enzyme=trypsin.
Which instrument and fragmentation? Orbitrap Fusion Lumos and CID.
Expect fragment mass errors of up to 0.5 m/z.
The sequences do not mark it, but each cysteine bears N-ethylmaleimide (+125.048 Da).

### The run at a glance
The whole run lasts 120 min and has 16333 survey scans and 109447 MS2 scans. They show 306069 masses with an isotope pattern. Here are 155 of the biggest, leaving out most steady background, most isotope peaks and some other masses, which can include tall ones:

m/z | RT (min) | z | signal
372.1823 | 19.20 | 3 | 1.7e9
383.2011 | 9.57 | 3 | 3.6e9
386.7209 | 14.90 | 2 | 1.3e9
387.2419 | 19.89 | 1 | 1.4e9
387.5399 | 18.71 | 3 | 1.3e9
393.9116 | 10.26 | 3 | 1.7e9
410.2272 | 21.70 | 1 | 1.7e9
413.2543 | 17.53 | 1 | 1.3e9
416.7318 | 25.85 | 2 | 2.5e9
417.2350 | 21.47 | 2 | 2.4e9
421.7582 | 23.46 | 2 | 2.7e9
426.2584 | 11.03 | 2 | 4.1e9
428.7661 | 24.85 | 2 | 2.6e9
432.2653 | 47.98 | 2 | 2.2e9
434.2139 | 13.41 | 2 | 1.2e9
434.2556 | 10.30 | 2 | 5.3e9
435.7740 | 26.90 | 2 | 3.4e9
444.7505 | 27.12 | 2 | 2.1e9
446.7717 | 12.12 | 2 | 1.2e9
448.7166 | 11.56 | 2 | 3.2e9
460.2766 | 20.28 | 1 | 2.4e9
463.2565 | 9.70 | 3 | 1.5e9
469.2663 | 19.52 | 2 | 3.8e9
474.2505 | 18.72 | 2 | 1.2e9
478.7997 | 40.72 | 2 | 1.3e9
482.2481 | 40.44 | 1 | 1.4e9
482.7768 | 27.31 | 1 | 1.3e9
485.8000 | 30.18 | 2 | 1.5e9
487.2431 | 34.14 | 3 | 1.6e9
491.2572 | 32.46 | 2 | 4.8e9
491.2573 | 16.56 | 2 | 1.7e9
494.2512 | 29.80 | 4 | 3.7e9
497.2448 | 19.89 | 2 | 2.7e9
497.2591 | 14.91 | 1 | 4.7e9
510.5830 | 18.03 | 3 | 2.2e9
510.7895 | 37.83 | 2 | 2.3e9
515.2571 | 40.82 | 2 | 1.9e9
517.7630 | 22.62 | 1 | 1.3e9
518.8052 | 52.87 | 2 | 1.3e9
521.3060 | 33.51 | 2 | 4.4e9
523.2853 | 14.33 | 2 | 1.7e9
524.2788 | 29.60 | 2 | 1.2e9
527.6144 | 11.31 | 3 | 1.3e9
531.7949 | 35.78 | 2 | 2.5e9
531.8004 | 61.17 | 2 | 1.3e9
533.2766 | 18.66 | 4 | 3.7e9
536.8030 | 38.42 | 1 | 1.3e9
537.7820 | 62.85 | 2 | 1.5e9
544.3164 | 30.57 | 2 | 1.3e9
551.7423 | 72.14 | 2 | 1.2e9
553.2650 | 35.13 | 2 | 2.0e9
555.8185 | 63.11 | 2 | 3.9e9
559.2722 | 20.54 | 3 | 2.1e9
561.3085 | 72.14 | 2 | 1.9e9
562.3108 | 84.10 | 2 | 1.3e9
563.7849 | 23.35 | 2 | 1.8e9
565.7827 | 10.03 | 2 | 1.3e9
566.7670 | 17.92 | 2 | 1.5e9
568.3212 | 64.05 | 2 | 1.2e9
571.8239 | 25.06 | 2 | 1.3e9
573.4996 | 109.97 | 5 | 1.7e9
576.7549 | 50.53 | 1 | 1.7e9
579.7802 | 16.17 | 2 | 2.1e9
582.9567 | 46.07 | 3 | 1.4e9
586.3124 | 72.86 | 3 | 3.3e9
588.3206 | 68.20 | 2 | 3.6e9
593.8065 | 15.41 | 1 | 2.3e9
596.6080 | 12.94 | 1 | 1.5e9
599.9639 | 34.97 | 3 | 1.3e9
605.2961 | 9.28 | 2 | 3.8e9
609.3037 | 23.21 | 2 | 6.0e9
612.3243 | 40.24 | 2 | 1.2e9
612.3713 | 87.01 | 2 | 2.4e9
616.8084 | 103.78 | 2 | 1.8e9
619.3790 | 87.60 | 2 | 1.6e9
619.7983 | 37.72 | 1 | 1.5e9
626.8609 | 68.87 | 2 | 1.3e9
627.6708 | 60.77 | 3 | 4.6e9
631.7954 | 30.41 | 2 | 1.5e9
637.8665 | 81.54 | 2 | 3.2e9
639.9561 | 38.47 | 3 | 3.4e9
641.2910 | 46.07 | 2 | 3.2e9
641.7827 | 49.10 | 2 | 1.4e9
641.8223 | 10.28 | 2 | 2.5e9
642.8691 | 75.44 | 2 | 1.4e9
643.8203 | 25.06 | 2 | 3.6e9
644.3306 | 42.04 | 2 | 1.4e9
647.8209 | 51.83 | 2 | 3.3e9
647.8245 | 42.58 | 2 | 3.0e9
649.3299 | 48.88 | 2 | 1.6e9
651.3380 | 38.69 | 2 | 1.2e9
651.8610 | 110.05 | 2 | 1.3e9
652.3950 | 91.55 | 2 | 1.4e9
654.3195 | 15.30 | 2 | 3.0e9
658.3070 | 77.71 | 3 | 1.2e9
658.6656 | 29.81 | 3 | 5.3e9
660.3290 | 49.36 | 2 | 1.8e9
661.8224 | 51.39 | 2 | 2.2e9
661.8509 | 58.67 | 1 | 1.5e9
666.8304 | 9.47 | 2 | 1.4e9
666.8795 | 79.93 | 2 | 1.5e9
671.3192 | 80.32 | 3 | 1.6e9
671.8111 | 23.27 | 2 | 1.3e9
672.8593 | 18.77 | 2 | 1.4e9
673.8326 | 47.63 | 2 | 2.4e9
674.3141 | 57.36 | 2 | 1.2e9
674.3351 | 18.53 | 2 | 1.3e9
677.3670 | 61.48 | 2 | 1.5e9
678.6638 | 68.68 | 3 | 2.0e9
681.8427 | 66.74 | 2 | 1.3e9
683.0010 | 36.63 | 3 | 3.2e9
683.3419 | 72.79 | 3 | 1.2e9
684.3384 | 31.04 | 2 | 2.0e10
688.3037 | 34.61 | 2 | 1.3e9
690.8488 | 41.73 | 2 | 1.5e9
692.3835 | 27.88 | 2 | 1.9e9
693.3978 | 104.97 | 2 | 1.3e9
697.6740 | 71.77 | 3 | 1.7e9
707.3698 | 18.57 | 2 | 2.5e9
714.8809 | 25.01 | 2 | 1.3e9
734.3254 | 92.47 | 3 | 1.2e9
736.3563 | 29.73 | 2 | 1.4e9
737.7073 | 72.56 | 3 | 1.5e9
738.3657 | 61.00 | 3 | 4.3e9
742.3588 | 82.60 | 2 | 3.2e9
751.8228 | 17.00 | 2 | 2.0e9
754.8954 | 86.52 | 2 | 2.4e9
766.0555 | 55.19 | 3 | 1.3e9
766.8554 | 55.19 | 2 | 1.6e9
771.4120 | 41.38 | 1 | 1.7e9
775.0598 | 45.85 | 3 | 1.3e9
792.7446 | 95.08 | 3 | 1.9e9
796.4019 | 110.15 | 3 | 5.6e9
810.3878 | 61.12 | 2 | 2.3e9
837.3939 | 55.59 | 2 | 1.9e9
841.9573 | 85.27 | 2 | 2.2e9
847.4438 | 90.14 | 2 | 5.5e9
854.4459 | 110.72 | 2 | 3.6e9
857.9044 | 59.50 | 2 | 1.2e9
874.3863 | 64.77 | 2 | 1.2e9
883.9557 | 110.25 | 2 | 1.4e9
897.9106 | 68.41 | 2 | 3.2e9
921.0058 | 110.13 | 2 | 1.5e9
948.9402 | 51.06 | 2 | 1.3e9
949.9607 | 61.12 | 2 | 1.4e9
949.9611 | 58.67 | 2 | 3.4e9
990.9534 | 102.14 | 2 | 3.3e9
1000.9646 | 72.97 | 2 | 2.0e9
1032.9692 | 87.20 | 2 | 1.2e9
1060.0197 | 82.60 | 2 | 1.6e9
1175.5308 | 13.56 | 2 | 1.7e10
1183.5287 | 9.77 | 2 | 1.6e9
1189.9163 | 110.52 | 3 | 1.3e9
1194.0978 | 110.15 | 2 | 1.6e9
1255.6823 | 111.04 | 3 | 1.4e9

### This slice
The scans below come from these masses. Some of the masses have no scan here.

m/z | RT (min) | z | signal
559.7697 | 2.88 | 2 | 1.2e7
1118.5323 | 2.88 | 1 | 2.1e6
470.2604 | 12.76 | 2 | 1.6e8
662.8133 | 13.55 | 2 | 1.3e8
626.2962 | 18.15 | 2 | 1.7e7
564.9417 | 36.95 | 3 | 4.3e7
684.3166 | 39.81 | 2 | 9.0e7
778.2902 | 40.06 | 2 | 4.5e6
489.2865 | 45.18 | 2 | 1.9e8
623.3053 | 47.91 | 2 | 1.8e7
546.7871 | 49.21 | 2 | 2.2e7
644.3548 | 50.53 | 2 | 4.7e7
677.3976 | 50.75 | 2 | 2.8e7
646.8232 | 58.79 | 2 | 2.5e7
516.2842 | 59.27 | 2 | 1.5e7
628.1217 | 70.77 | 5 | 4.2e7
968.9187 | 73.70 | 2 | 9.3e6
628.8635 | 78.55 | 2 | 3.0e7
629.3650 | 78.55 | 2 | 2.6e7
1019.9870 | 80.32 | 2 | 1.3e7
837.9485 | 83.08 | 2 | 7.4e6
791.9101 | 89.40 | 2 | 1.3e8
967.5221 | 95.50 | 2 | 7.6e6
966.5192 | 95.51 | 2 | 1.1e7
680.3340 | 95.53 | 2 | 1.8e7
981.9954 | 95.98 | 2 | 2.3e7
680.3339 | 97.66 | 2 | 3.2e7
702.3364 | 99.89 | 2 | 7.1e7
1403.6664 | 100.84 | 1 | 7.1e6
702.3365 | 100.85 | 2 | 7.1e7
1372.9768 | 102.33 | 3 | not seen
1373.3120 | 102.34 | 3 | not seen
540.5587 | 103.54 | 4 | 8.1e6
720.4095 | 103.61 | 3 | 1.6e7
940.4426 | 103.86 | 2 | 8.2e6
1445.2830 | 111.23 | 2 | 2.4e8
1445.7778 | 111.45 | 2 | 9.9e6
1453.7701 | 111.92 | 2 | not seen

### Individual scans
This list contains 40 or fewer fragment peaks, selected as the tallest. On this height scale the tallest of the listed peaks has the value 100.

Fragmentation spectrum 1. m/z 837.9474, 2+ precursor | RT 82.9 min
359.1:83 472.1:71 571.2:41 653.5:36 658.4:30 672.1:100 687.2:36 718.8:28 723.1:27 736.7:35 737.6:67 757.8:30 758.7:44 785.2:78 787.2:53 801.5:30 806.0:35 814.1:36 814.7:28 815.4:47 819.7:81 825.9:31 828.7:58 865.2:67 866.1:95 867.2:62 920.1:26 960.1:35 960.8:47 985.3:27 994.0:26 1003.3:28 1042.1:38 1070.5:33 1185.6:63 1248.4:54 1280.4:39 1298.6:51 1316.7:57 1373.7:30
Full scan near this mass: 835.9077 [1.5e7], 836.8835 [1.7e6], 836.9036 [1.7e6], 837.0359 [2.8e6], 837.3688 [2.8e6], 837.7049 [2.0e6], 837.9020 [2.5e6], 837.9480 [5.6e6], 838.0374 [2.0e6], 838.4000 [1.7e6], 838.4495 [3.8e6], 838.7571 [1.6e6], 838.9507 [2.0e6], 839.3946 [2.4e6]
Candidate peptides: {"TTVSTDGDIITVLSPR": "very strong"}
Peaks accounted for: y3 (359.1), y4 (472.1), y5 (571.2), y6 (672.1), y13^2+ (687.2), y14^2+ (736.7), y7 (785.2), y15^2+ (787.2), parent-18^2+ (828.7), b10-18 (985.3), b10 (1003.3), y10 (1070.5), y11 (1185.6), b13 (1316.7), y13 (1373.7)

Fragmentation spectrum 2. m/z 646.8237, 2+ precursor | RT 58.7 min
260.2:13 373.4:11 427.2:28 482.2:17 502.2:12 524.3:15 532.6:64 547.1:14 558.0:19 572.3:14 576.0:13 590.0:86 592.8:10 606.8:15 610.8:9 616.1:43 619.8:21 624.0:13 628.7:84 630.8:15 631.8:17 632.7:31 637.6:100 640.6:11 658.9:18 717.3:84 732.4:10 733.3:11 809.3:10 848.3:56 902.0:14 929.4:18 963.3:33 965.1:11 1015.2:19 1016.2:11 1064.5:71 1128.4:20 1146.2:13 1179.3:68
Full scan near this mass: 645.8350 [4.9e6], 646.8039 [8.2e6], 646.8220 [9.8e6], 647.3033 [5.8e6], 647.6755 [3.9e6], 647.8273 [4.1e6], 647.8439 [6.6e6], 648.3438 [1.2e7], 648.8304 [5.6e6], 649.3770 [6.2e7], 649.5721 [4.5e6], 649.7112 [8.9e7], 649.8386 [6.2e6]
Candidate peptides: {"EVTDMTNELLK": "very strong"}
Peaks accounted for: y2 (260.2), y3 (373.4), b4-18 (427.2), y8^2+ (482.2), y4 (502.2), y9^2+ (532.6), b5 (576.0), y5 (616.1), parent-18^2+ (637.6), y6 (717.3), y7 (848.3), y8 (963.3), b9-18 (1015.2), b9-18 isotope (1016.2), y9 (1064.5), b10-18 (1128.4)

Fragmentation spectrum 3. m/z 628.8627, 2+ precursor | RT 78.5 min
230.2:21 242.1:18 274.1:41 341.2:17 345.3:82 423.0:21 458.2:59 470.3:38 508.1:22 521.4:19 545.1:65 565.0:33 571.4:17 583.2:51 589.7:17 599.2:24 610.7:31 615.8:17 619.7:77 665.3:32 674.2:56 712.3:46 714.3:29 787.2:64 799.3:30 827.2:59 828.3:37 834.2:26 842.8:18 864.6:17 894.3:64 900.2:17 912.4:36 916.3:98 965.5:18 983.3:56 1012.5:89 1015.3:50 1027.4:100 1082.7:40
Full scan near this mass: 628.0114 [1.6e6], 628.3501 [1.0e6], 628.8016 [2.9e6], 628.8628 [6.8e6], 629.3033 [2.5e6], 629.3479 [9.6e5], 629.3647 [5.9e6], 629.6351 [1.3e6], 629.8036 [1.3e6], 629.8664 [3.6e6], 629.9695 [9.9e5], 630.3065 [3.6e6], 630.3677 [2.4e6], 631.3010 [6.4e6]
Candidate peptides: {"GALVEIESIAVR": "very strong"}
Peaks accounted for: b3 (242.1), y2 (274.1), b4 (341.2), y3 (345.3), y4 (458.2), b5 (470.3), y9^2+ (508.1), y5 (545.1), y10^2+ (565.0), b6 (583.2), parent-18^2+ (619.7), y6 (674.2), b7 (712.3), y7 (787.2), b8 (799.3), b9 (912.4), y8 (916.3), b10-18 (965.5), b10 (983.3), y9 (1015.3), b11 (1082.7)

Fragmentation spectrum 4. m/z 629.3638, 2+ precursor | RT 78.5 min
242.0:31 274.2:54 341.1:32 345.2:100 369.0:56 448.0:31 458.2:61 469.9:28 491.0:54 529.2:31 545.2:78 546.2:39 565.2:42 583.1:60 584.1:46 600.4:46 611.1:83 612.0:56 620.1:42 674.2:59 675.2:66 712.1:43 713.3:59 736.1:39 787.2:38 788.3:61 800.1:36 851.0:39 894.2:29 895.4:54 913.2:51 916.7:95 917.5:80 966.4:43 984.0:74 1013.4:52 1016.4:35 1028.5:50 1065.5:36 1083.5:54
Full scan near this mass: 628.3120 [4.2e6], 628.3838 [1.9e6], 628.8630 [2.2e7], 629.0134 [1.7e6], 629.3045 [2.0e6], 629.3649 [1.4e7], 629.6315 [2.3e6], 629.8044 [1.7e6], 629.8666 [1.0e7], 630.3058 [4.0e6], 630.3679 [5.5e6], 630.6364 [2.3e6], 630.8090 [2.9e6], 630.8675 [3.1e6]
Candidate peptides: {"GALVEIESIAVR picked at isotope +1": "very strong"}
Peaks accounted for: b3 (242.0), y2 (274.2), b4 (341.1), y3 (345.2), y4 (458.2), b5 (469.9), y5 (545.2), b6 (583.1), y11^2+ (600.4), parent-18^2+ (620.1), y6 (674.2), b7 (712.1), y7 (787.2), b9-18 (894.2)

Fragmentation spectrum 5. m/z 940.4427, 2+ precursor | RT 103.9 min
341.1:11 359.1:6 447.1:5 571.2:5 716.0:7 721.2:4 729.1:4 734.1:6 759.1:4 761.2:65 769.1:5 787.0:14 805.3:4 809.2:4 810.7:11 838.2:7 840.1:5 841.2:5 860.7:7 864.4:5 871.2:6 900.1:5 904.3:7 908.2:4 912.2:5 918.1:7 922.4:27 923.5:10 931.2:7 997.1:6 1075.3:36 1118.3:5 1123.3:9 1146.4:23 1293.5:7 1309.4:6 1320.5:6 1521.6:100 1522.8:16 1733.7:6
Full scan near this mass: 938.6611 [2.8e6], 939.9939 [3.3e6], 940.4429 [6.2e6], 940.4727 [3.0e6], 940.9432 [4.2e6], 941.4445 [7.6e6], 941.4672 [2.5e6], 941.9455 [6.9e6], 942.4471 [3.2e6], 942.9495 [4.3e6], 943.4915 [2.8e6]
Candidate peptides: {"SATVPDYAPEDFCLVK": "very strong"}
Peaks accounted for: y3-18 or b4-18 (341.1), b6 (571.2), y12^2+ (761.2), b8 (805.3), y13^2+ (810.7), parent-18^2+ (931.2), y8 (1075.3), a11 (1118.3), y9 or b11 (1146.4), b12 (1293.5), y10 (1309.4), y12 (1521.6), y12 isotope (1522.8), b15 (1733.7)

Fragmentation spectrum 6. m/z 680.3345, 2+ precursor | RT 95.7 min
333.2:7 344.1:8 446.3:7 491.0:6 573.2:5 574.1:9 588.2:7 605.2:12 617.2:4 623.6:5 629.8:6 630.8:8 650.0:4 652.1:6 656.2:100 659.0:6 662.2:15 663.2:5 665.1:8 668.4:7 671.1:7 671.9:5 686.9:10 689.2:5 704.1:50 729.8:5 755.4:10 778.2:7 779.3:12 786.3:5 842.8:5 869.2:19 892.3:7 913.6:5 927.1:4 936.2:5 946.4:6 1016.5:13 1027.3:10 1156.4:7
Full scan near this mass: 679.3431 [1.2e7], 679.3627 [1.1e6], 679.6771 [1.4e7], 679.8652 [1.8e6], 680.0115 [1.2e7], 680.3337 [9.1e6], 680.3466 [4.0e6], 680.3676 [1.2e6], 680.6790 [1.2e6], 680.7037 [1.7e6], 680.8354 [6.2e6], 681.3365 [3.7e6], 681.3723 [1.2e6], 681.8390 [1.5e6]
Candidate peptides: {"CDFNVPLIEGK": "very strong"}
Peaks accounted for: y3 (333.2), b2 (344.1), y4 (446.3), b3 (491.0), b4-17 (588.2), b4 (605.2), y6 (656.2), b5 (704.1), y7 (755.4), y8 (869.2), y9 (1016.5), b8 (1027.3), b9 (1156.4)

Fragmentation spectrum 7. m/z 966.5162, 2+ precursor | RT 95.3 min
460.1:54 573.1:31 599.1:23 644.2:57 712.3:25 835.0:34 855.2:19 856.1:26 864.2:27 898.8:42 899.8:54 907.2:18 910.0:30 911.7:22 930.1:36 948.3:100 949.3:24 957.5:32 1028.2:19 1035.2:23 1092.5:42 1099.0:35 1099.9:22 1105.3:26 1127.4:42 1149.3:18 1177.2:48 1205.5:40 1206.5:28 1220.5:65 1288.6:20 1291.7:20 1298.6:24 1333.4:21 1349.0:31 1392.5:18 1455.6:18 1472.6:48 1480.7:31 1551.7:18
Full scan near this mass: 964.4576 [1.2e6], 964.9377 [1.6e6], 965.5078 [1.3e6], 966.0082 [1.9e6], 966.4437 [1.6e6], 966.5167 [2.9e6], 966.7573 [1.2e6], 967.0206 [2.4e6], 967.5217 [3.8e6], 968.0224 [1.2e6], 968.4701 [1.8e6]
Candidate peptides: {"APLVAFIQNNGYAISTPR": "very strong"}
Peaks accounted for: y4 (460.1), y5 (573.1), b6 (599.1), y6 (644.2), b7 (712.3), y8 (864.2), parent-18^2+ (957.5), y10 (1092.5), y11 (1220.5), b12 (1288.6), y12 (1333.4), b14-17 (1455.6), b14 (1472.6), y13 (1480.7), y14 (1551.7)

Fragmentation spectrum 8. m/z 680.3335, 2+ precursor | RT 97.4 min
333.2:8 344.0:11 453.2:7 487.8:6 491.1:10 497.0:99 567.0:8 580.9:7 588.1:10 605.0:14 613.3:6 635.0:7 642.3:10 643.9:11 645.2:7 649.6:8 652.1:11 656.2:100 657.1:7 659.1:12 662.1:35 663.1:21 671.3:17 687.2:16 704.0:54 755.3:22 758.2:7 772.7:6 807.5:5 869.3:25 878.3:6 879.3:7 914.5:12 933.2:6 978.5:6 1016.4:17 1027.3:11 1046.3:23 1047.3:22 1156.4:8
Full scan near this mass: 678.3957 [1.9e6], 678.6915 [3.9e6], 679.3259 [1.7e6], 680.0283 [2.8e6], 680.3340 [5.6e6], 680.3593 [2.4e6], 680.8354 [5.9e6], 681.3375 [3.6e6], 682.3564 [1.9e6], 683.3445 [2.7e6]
The same precursor as scan 6, but 2 min later. The peaks in common include that scan's b5, b8, b9, y3, y6, y7, y8 and y9.
Candidate peptides: {"CDFNVPLIEGK": "very strong"}
Peaks accounted for: y3 (333.2), b2 (344.0), b3 (491.1), b4-17 (588.1), b4 (605.0), y6 (656.2), y6 isotope (657.1), parent-18^2+ (671.3), b5 (704.0), y7 (755.3), y8 (869.3), y9 (1016.4), b8 (1027.3), b9 (1156.4)

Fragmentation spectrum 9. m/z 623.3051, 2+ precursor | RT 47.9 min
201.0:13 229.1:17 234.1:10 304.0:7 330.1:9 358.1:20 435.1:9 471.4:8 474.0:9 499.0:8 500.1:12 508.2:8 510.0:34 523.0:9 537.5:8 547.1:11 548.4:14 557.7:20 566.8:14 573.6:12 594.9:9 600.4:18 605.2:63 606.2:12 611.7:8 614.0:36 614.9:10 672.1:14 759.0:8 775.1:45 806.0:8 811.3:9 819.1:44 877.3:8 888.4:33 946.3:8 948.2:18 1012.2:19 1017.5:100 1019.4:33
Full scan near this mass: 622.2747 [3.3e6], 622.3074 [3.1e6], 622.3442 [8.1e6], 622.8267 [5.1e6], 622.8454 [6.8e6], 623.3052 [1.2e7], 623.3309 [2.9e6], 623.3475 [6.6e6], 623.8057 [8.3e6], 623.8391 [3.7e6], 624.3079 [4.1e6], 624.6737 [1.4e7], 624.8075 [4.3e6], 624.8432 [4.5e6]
Candidate peptides: {"VEEICEAISK": "very strong"}
Peaks accounted for: a2 (201.0), b2 (229.1), y2 (234.1), a3 or y3-17 (330.1), b3 (358.1), y5 (547.1), y9^2+ (573.6), parent-18^2+ (614.0), y6 (775.1), y7 (888.4), b8 (1012.2), y8 (1017.5)

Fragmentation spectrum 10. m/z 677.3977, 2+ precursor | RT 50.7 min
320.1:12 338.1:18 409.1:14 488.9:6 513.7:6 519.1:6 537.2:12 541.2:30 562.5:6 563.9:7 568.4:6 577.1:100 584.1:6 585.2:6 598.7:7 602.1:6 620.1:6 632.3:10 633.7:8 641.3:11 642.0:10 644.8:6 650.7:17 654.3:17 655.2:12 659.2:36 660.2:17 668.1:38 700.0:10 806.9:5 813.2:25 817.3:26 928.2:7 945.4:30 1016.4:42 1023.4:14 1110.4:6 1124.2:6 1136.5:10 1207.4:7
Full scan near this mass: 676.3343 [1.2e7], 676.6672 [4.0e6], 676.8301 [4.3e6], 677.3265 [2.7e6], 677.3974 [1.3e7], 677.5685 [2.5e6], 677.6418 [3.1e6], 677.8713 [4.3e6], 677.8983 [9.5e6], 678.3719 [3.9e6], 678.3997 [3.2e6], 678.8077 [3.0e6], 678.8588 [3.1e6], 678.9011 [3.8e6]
Candidate peptides: {"SLHAQYIPIIAK": "very strong"}
Peaks accounted for: b3-18 (320.1), b3 (338.1), b4 (409.1), b5-18 (519.1), b5 (537.2), y5 (541.2), y10^2+ (577.1), y11^2+ (633.7), y6 (654.3), parent-18^2+ (668.1), b6 (700.0), b7 (813.2), y7 (817.3), y8 (945.4), y9 (1016.4), b9 (1023.4), b10 (1136.5), b11 (1207.4)

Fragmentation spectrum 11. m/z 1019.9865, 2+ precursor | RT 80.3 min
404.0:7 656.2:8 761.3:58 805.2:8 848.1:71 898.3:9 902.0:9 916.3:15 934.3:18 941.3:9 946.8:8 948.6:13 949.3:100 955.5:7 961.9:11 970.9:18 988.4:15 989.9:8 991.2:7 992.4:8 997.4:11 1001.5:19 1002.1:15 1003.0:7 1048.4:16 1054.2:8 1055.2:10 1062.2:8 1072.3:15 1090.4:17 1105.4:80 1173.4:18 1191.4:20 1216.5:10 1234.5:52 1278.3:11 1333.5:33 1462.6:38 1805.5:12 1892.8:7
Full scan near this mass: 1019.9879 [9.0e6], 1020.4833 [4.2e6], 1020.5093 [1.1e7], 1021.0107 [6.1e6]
Candidate peptides: {"MSTSGIEVEGVTSPMEGLSK": "very strong"}
Peaks accounted for: y4 (404.0), y7 (761.3), b8 (805.2), y8 (848.1), y18-18^2+ (902.0), b9-18 (916.3), b9 (934.3), y9 (949.3), b10 (991.2), y10 (1048.4), b11-18 (1072.3), b11 (1090.4), y11 (1105.4), b12-18 (1173.4), b12 (1191.4), y12-18 (1216.5), y12 (1234.5), b13 (1278.3), y13 (1333.5), y14 (1462.6), b19 (1892.8)

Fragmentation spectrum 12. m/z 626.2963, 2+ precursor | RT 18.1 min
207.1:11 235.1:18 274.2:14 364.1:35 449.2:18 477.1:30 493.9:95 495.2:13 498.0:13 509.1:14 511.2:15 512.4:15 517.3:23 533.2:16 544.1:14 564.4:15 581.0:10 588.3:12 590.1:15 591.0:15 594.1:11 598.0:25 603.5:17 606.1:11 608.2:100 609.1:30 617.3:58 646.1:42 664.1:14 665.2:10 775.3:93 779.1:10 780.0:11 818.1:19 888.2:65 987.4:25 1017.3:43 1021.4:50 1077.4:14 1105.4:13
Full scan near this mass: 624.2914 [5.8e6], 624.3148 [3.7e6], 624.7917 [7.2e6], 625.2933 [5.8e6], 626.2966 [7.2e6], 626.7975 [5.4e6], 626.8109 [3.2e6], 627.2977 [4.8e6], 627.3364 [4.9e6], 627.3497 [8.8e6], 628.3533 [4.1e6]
Candidate peptides: {"YAEIEENEVR": "very strong"}
Peaks accounted for: a2 (207.1), b2 (235.1), y2 (274.2), b3 (364.1), a4 (449.2), b4 (477.1), y8^2+ (509.1), y4 (517.3), b5-18 (588.3), b5 (606.1), parent-18^2+ (617.3), y5 (646.1), y6 (775.3), y7 (888.2), y8 (1017.3), b9 (1077.4)

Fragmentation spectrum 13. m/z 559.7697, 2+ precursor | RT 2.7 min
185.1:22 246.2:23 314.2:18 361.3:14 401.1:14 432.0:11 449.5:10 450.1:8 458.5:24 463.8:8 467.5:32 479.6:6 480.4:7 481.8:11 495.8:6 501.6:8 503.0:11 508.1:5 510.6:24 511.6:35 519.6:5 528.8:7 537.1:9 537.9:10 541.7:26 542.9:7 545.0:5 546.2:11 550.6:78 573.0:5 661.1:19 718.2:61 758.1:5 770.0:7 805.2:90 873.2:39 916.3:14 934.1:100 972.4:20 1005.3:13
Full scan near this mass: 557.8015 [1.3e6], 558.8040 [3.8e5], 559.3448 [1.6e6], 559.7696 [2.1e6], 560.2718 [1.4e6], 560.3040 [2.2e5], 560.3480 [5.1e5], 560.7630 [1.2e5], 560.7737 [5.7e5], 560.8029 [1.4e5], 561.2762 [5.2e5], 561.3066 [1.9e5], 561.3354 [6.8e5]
Candidate peptides: {"LAESGDNADVK": "very strong"}
Peaks accounted for: b2 (185.1), y2 (246.2), b3 (314.2), y3 (361.3), b4 (401.1), y4 (432.0), y9^2+ (467.5), y5 (546.2), parent-18^2+ (550.6), b6 (573.0), y6 (661.1), y7 (718.2), b8 (758.1), y8 (805.2), b9 (873.2), y9-18 (916.3), y9 (934.1), b10 (972.4), y10 (1005.3)

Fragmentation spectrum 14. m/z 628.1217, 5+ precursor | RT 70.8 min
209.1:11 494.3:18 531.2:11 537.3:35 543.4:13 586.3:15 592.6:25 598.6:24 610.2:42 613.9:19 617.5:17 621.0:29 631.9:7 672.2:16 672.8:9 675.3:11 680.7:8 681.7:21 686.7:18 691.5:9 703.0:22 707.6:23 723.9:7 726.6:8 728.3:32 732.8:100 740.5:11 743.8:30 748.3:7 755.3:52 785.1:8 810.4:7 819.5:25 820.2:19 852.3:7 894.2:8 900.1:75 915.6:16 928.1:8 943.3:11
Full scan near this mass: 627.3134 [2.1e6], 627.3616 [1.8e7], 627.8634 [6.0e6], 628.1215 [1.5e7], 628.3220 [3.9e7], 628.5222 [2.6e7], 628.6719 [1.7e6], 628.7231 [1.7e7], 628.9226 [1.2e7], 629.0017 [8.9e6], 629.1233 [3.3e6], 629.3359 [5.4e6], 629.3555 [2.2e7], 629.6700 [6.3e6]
Candidate peptides: {"AHTEGSTVVRPLLHEFVSDRETWNIDK": "strong"}
Peaks accounted for: b2 (209.1), y8^2+ (531.2), b15^3+ (543.4), b16^3+ or y14^3+ (592.6), y5 (675.3), b13^2+ (681.7), y12^2+ or a8 (755.3), y13^2+ (820.2), y21^3+ (852.3), y23^3+ (900.1), y24^3+ (943.3)

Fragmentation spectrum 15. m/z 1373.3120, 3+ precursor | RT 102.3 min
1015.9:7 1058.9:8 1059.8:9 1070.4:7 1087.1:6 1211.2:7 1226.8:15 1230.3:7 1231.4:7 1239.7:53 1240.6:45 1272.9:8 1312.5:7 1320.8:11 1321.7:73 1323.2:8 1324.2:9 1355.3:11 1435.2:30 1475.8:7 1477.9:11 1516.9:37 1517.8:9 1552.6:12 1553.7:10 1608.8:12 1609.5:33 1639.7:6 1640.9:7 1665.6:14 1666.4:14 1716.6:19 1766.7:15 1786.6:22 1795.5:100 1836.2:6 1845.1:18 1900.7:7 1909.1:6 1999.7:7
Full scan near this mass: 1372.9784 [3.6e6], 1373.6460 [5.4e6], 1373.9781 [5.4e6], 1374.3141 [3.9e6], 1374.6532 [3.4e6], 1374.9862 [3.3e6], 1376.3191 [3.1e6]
Candidate peptides: {"ASAAQVGTTLNAYN[+0.9840]IYPTYSLDTSYGSHVTMYEPSSQK picked at isotope +1": "moderate", "ASAAQVGTTLNAYNIYPTYSLDTSYGSHVTMYEPSSQ[+0.9840]K picked at isotope +1": "very weak"}
Peaks accounted for, assuming the first: y19^2+ (1058.9), y9 (1070.4), y22^2+ (1239.7), y25^2+ (1435.2), y26^2+ (1516.9), y27^2+ (1552.6), y28^2+ (1609.5), b16 (1639.7), b16 isotope (1640.9), y29^2+ (1665.6), y30^2+ (1716.6), y31^2+ (1766.7), b33^2+ or y32-18^2+ (1786.6), y32^2+ (1795.5), y33^2+ (1845.1), y34^2+ (1909.1)

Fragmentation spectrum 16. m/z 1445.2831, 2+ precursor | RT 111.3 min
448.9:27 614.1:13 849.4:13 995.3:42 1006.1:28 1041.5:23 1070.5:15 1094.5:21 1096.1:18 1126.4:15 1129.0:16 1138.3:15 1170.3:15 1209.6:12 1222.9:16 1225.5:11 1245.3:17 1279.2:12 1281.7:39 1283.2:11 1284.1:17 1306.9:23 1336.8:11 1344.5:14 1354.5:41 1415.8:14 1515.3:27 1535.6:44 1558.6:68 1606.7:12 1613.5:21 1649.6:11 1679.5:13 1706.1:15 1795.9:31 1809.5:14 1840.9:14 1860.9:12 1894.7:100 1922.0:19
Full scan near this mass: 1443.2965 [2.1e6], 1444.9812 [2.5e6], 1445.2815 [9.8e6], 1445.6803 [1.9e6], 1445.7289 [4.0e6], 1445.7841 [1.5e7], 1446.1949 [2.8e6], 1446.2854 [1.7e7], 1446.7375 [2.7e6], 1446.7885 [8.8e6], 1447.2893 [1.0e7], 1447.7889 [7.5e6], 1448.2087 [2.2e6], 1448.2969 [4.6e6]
Candidate peptides: {"NNILVQASQAMLAQANQVPQGVLQLLQ": "strong"}
Peaks accounted for: y5 (614.1), y9 (995.3), y10 (1094.5), b11 (1170.3), y12 (1336.8), b13 (1354.5), y14 (1535.6), y15 (1606.7), b16-18 (1649.6), b17 (1795.9), b18 (1894.7), y18 (1922.0)

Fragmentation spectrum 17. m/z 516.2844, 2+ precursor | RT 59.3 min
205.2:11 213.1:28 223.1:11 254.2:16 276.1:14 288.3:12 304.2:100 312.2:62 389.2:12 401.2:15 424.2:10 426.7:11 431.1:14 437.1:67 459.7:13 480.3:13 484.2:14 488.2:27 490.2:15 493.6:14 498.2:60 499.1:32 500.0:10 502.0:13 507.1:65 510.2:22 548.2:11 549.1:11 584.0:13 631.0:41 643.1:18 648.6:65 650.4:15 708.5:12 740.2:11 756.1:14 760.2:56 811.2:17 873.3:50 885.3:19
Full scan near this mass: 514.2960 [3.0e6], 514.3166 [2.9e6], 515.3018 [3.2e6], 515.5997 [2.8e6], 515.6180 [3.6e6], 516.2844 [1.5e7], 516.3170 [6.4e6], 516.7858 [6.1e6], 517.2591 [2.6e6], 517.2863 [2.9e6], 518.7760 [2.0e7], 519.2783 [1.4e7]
Candidate peptides: {"ASLEELLEK": "very strong"}
Peaks accounted for: y2 (276.1), y3 (389.2), y7^2+ (437.1), y4-18 (484.2), y4 or a5 (502.0), parent-18^2+ (507.1), y5 (631.0), b6 (643.1), b7 (756.1), y6 (760.2), y7 (873.3), b8 (885.3)

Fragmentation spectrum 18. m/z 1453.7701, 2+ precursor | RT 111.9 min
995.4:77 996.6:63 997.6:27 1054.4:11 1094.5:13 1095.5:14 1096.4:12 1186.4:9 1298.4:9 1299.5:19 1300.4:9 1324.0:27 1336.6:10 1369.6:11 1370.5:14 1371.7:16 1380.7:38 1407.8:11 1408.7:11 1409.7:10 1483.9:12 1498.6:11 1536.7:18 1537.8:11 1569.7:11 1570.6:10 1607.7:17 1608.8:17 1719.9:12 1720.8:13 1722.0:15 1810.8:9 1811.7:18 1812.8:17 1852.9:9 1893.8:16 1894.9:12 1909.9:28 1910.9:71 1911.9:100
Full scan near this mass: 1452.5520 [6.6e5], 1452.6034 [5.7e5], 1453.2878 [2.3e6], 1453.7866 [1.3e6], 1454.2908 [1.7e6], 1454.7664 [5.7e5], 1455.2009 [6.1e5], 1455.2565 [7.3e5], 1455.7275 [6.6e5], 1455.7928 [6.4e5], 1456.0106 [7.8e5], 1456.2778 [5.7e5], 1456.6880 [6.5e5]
Candidate peptides: {"NNILVQASQAM[+15.9949]LAQAN[+0.9840]QVPQGVLQLLQ": "weak", "NNILVQASQAM[+15.9949]LAQANQ[+0.9840]VPQGVLQLLQ": "very weak", "NNILVQASQAM[+15.9949]LAQ[+0.9840]ANQVPQGVLQLLQ": "very weak"}
Peaks accounted for, assuming the first: y9 (995.4), y10 (1094.5), b11 (1186.4), b12 (1299.5), b12 isotope (1300.4), b13 (1370.5), b14 (1498.6), y14 (1536.7), y14 isotope (1537.8), b15 (1569.7), b15 isotope (1570.6), y15 (1607.7), y15 isotope (1608.8), y16 (1720.8), y16 isotope (1722.0), b17 (1812.8), b18-18 (1893.8), b18-18 isotope (1894.9), b18 (1911.9)

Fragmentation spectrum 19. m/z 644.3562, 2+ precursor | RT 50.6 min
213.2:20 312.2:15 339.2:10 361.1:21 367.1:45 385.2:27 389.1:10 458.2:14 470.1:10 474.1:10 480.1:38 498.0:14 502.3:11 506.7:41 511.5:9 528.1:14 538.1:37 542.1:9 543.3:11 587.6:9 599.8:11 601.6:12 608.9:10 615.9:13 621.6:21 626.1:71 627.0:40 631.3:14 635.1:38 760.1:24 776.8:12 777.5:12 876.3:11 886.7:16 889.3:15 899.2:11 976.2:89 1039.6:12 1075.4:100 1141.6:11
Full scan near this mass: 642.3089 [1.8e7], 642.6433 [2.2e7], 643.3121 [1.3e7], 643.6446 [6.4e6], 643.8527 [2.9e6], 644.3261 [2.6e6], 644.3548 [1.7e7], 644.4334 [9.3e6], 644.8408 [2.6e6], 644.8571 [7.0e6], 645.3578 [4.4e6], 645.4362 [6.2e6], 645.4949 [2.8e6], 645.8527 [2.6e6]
Candidate peptides: {"VLVSEEEIIEK": "very strong"}
Peaks accounted for: b2 (213.2), b3 (312.2), y3 (389.1), y4 (502.3), b5 (528.1), y9^2+ (538.1), y5 (631.3), parent-18^2+ (635.1), y6 (760.1), y7 (889.3), b8 (899.2), y8 (976.2), y9 (1075.4), b10 (1141.6)

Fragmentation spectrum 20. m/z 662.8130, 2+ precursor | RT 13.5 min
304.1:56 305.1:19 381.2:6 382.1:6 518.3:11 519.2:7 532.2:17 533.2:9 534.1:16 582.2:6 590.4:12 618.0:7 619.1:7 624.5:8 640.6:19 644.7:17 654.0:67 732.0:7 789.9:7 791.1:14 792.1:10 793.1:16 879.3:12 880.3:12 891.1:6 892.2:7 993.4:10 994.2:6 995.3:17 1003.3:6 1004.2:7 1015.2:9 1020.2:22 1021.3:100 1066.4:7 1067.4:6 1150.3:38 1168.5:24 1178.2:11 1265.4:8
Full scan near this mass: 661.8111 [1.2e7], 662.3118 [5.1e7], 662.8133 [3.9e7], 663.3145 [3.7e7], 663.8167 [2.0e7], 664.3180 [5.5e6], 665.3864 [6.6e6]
Candidate peptides: {"RTFEEEVEER picked at isotope +1": "strong"}
Peaks accounted for: y2 (304.1), y4 (532.2), b4 (534.1), b7 (891.1), b8-17 (1003.3), b8 (1020.2), y8 (1066.4), y9-17 (1150.3)

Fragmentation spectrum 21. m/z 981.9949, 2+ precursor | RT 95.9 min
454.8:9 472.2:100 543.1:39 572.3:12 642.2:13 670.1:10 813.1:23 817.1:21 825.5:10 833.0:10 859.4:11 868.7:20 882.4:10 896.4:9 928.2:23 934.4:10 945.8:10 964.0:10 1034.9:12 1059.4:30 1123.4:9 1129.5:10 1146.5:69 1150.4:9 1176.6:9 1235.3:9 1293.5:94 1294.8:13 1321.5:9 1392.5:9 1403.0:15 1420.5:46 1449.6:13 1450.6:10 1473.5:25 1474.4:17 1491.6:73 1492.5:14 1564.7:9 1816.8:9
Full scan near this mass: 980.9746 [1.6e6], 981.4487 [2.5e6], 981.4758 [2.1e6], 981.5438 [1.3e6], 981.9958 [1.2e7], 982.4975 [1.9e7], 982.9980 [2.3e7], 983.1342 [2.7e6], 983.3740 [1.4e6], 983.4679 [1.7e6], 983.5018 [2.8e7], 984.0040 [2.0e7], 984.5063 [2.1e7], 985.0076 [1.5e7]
Candidate peptides: {"IIATDGVFSMDGNVAPLDK": "very strong"}
Peaks accounted for: y4 (472.2), y5 (543.1), y6 (642.2), y17^2+ (868.7), y9 (928.2), y10 (1059.4), y11 (1146.5), b11 (1150.4), y12 (1293.5), b13 (1321.5), y13 (1392.5), b14 (1420.5), y14 (1449.6), y14 isotope (1450.6), b15 (1491.6), b15 isotope (1492.5), y15 (1564.7), b18 (1816.8)

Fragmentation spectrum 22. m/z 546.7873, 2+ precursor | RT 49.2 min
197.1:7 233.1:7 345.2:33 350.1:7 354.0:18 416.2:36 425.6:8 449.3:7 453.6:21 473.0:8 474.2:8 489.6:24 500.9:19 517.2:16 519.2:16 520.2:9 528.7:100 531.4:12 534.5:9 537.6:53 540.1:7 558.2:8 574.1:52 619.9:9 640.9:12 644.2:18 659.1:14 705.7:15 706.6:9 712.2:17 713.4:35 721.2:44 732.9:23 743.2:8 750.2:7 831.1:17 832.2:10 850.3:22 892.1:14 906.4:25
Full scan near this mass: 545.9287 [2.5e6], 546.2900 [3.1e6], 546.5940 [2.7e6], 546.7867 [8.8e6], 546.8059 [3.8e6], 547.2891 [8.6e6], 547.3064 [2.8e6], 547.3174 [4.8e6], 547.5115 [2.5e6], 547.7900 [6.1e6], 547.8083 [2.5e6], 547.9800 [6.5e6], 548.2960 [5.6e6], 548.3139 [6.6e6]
Candidate peptides: {"PYVIEQTSR": "strong"}
Peaks accounted for: a2 (233.1), b4 (473.0), parent-18^2+ (537.6), y5 (619.9), b6-18 (712.2), b7 (831.1)

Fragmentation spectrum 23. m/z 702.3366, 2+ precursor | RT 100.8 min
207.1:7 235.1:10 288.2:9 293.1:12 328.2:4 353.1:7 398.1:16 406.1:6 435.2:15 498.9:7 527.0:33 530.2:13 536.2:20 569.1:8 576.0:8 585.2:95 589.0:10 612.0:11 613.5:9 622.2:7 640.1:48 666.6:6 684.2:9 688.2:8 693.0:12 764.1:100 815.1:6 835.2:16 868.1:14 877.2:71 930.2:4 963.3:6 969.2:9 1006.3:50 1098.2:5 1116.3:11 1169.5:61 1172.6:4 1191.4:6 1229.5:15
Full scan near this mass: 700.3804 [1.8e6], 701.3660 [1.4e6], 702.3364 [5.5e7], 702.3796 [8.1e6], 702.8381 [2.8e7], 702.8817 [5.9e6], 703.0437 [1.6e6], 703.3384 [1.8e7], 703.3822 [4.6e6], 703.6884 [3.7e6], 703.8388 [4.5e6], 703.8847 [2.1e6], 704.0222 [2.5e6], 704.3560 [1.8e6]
Candidate peptides: {"AYYEICTFLR": "very strong"}
Peaks accounted for: a2 (207.1), b2 (235.1), y2 (288.2), b3 (398.1), y3 (435.2), a4 (498.9), b4 (527.0), y4 (536.2), y8^2+ (585.2), b5-18 (622.2), b5 (640.1), y9^2+ (666.6), parent-18^2+ (693.0), y5 (764.1), b6 (868.1), y6 (877.2), b7 (969.2), y7 (1006.3), b8-18 (1098.2), b8 (1116.3), y8 (1169.5), b9 (1229.5)

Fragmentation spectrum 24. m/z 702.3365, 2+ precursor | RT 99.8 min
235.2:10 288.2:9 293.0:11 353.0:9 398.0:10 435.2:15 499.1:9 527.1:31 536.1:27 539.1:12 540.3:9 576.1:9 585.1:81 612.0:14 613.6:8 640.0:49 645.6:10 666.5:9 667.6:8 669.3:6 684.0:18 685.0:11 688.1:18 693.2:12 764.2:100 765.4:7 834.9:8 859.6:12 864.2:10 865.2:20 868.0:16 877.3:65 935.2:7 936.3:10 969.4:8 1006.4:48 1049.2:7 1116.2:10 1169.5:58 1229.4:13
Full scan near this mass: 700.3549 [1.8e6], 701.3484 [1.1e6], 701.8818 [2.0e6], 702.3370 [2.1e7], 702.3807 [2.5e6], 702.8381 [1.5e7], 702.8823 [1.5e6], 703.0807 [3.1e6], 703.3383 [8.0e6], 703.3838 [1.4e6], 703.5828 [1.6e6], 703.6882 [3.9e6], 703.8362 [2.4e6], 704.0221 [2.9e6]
Same precursor as scan 23. Shared peaks include that scan's y2, y3, y4, y5, y6, y7, y8 and y8^2+.
Candidate peptides: {"AYYEICTFLR": "very strong"}
Peaks accounted for: b2 (235.2), y2 (288.2), b3 (398.0), y3 (435.2), a4 (499.1), b4 (527.1), y4 (536.1), y8^2+ (585.1), b5 (640.0), parent-18^2+ (693.2), y5 (764.2), y5 isotope (765.4), b6 (868.0), y6 (877.3), b7 (969.4), y7 (1006.4), b8 (1116.2), y8 (1169.5), b9 (1229.4)

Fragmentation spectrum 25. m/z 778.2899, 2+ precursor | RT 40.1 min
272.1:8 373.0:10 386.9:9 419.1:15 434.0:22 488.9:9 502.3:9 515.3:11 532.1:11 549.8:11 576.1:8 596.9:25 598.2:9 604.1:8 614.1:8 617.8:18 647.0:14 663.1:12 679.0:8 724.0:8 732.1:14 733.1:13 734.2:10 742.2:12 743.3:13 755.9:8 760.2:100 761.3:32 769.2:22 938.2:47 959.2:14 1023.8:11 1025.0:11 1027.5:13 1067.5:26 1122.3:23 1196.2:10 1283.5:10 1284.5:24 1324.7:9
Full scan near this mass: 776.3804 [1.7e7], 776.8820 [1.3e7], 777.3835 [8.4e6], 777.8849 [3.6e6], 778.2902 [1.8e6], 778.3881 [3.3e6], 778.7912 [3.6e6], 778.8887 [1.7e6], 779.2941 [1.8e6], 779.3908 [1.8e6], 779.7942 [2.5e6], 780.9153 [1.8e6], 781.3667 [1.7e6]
Candidate peptides: {"DDEEECLYDDGK": "very strong"}
Peaks accounted for: y4 (434.0), b4 (488.9), y10^2+ (663.1), parent-18^2+ (769.2), y7 (938.2), b7 (959.2), b8 (1122.3)

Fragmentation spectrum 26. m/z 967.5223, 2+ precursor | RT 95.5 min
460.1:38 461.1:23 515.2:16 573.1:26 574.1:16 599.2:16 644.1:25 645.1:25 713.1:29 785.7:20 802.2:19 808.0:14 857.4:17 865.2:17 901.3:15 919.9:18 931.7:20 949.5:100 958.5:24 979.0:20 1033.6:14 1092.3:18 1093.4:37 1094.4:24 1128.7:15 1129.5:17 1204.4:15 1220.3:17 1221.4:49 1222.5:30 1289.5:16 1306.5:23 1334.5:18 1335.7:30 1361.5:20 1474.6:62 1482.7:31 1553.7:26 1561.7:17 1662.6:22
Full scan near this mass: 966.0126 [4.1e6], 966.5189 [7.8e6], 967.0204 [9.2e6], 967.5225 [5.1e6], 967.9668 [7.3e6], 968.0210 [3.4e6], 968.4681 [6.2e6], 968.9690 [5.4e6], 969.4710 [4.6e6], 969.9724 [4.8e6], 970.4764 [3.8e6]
Candidate peptides: {"APLVAFIQNN[+0.9840]GYAISTPR picked at isotope +1": "very weak", "APLVAFIQN[+0.9840]NGYAISTPR picked at isotope +1": "very weak", "APLVAFIQNNGYAISTPR picked at isotope +2": "very weak"}
Peaks accounted for, assuming the first: y4 (460.1), y5 (573.1), b6 (599.2), y6 (644.1), y10 (1093.4), y10 isotope (1094.4), y11-17 (1204.4), y11 (1221.4), y11 isotope (1222.5), b12 (1289.5), y12 (1334.5)

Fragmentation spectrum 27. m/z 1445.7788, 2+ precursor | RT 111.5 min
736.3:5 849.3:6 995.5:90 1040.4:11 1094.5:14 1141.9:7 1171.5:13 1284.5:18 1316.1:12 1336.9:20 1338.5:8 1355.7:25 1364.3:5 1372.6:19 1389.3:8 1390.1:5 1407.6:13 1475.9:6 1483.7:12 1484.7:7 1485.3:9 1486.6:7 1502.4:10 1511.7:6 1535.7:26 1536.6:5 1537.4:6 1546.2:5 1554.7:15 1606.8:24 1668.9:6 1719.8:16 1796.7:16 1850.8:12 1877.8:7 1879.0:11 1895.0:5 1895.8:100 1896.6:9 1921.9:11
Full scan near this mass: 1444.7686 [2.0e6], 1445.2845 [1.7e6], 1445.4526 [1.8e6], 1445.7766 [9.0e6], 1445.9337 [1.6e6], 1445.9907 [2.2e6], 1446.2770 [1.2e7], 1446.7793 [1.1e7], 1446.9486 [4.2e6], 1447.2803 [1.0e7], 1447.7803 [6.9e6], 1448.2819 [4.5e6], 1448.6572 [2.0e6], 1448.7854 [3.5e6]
Candidate peptides: {"NN[+0.9840]ILVQASQAMLAQANQVPQGVLQLLQ": "very weak", "N[+0.9840]NILVQASQAMLAQANQVPQGVLQLLQ": "very weak", "NNILVQ[+0.9840]ASQAMLAQANQVPQGVLQLLQ": "very weak", "NNILVQASQ[+0.9840]AMLAQANQVPQGVLQLLQ": "very weak"}
Peaks accounted for, assuming the first: b7-18 (736.3), y9 (995.5), b10 (1040.4), y10 (1094.5), b11 (1171.5), b12 (1284.5), y12 (1336.9), b13-17 (1338.5), b13 (1355.7), y13 (1407.6), b14 (1483.7), b14 isotope (1484.7), y14 (1535.7), b15 (1554.7), y15 (1606.8), b16 (1668.9), y16 (1719.8), b17 (1796.7), y17 (1850.8), b18-18 (1877.8), b18-17 (1879.0), b18 (1895.8), b18 isotope (1896.6), y18 (1921.9)

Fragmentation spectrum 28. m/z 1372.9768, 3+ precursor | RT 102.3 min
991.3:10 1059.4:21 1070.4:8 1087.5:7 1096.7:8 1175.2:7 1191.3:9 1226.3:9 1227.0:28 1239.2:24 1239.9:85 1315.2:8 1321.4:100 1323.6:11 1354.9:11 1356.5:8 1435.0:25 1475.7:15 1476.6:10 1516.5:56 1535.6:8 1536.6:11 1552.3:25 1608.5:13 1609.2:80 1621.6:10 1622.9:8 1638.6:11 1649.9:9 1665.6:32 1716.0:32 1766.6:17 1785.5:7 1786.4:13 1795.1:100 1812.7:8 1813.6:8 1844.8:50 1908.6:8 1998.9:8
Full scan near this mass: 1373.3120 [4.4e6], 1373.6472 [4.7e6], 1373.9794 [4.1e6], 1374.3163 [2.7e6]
Candidate peptides: {"ASAAQVGTTLNAYN[+0.9840]IYPTYSLDTSYGSHVTMYEPSSQK": "very weak", "ASAAQVGTTLNAYNIYPTYSLDTSYGSHVTMYEPSSQ[+0.9840]K": "very weak", "ASAAQVGTTLNAYNIYPTYSLDTSYGSHVTMYEPSSQK picked at isotope +1": "very weak"}
Peaks accounted for, assuming the first: y19^2+ (1059.4), y9 (1070.4), y21^2+ (1191.3), y22^2+ (1239.9), y23^2+ (1321.4), y25^2+ (1435.0), y26^2+ (1516.5), y27^2+ (1552.3), y28^2+ (1609.2), b16-17 (1622.9), y29^2+ (1665.6), y30^2+ (1716.0), y31^2+ (1766.6), b33^2+ or y32-18^2+ (1786.4), y32^2+ (1795.1), y33^2+ (1844.8)

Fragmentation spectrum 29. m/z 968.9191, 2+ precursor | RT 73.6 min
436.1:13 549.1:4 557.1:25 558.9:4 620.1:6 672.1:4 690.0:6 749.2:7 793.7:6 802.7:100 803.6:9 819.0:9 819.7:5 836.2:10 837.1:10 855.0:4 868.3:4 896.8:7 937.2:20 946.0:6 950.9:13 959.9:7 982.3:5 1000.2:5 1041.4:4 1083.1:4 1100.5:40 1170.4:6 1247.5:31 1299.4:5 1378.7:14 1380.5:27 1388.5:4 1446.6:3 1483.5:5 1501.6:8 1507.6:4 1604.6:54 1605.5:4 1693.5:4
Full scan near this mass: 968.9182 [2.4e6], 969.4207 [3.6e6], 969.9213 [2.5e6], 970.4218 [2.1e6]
Candidate peptides: {"GSGMPEMFYTSEAISSDK": "very strong"}
Peaks accounted for: y4 (436.1), y5 (549.1), b6 (558.9), y6 (620.1), b7-18 (672.1), y7 (749.2), y14-18^2+ (793.7), y14^2+ (802.7), b8-18 (819.0), y8 (836.2), b8 (837.1), y15^2+ (868.3), y16^2+ (896.8), y9 (937.2), parent-18^2+ (959.9), b9-18 (982.3), b9 (1000.2), y10 (1100.5), b11-18 (1170.4), y11 (1247.5), b12-18 (1299.4), y12 (1378.7), b13 (1388.5), b14-18 (1483.5), b14 (1501.6), y13 (1507.6), y14 (1604.6), y14 isotope (1605.5)

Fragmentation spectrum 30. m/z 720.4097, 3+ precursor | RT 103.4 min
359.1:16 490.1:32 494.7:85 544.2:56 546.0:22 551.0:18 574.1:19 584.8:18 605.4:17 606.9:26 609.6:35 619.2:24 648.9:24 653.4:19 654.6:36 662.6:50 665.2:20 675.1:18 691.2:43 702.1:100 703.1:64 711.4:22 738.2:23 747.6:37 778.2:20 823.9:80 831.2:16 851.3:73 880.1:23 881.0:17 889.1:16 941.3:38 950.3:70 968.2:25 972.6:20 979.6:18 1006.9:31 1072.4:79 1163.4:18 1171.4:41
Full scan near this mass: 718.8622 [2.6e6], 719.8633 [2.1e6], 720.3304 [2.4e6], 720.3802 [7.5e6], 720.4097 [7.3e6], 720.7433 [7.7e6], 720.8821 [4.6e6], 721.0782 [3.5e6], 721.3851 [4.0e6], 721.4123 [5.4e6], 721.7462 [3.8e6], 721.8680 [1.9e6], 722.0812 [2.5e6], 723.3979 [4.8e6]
Candidate peptides: {"RQLLNILHVMYLYNQIK": "very strong"}
Peaks accounted for: b8^2+ (494.7), b9^2+ (544.2), b10^2+ (609.6), y10^2+ (654.6), y5 (665.2), b11^2+ (691.2), y11^2+ (711.4), b6 (738.2), b12^2+ (747.6), y6 (778.2), b7 (851.3), y7 (941.3), b15^2+ (950.3), b16^2+ (1006.9), y8 (1072.4), y9 (1171.4)

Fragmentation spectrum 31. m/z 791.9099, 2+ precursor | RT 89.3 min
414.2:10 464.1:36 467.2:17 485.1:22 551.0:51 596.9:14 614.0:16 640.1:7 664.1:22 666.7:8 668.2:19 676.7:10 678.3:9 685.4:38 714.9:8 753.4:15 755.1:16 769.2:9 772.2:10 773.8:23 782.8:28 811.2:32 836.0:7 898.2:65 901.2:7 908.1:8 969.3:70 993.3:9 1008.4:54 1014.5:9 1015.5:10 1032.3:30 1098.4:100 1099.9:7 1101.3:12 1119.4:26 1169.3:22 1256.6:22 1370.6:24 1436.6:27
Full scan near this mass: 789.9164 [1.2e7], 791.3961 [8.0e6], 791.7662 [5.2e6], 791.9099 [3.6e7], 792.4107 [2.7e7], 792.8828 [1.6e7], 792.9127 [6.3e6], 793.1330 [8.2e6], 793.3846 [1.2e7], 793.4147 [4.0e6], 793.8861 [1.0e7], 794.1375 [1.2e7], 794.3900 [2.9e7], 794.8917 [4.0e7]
Candidate peptides: {"VLNSAEASFLSSMVK": "very strong"}
Peaks accounted for: b4 (414.2), y4 (464.1), b5-18 (467.2), b5 (485.1), y5 (551.0), b6 (614.0), y6 (664.1), b7-17 (668.2), y13-18^2+ (676.7), b7 (685.4), b8-17 (755.1), b8 (772.2), parent-18^2+ (782.8), y7 (811.2), y8 (898.2), b9-18 (901.2), y9 (969.3), b10-18 (1014.5), b10-17 (1015.5), b10 (1032.3), y10 (1098.4), b11-18 (1101.3), b11 (1119.4), y11 (1169.3), y12 (1256.6), y13 (1370.6), b14 (1436.6)

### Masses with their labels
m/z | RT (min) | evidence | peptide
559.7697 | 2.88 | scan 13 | LAESGDNADVK
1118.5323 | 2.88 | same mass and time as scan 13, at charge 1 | LAESGDNADVK
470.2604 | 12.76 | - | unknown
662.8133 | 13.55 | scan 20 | RTFEEEVEER picked at isotope +1
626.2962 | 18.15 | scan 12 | YAEIEENEVR
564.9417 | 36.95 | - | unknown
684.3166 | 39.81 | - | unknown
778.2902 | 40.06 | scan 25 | DDEEECLYDDGK
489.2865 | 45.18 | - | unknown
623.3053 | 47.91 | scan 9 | VEEICEAISK
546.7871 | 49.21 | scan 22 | PYVIEQTSR
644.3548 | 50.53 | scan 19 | VLVSEEEIIEK
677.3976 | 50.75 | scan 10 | SLHAQYIPIIAK
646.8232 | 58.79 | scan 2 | EVTDMTNELLK
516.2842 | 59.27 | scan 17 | ASLEELLEK
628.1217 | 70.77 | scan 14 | AHTEGSTVVRPLLHEFVSDRETWNIDK
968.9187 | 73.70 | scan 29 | GSGMPEMFYTSEAISSDK
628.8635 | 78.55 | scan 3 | GALVEIESIAVR
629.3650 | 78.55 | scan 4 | GALVEIESIAVR picked at isotope +1
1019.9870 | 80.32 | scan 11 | MSTSGIEVEGVTSPMEGLSK
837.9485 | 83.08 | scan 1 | TTVSTDGDIITVLSPR
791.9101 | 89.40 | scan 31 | VLNSAEASFLSSMVK
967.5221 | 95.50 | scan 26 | APLVAFIQNN[+0.9840]GYAISTPR picked at isotope +1 (only a guess)
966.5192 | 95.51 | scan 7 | APLVAFIQNNGYAISTPR
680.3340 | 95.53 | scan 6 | CDFNVPLIEGK
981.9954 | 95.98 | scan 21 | IIATDGVFSMDGNVAPLDK
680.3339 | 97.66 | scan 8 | CDFNVPLIEGK
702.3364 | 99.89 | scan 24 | AYYEICTFLR
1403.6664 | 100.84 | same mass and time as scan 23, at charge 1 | AYYEICTFLR
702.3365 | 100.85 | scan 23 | AYYEICTFLR
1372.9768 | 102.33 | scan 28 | ASAAQVGTTLNAYN[+0.9840]IYPTYSLDTSYGSHVTMYEPSSQK (uncertain)
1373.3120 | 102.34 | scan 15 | ASAAQVGTTLNAYN[+0.9840]IYPTYSLDTSYGSHVTMYEPSSQK picked at isotope +1 (uncertain)
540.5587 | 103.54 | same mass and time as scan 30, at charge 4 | RQLLNILHVMYLYNQIK
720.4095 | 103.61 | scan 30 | RQLLNILHVMYLYNQIK
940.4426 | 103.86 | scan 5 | SATVPDYAPEDFCLVK
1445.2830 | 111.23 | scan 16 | NNILVQASQAMLAQANQVPQGVLQLLQ
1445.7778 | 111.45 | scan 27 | NN[+0.9840]ILVQASQAMLAQANQVPQGVLQLLQ (site uncertain)
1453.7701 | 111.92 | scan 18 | NNILVQASQAM[+15.9949]LAQAN[+0.9840]QVPQGVLQLLQ (site uncertain)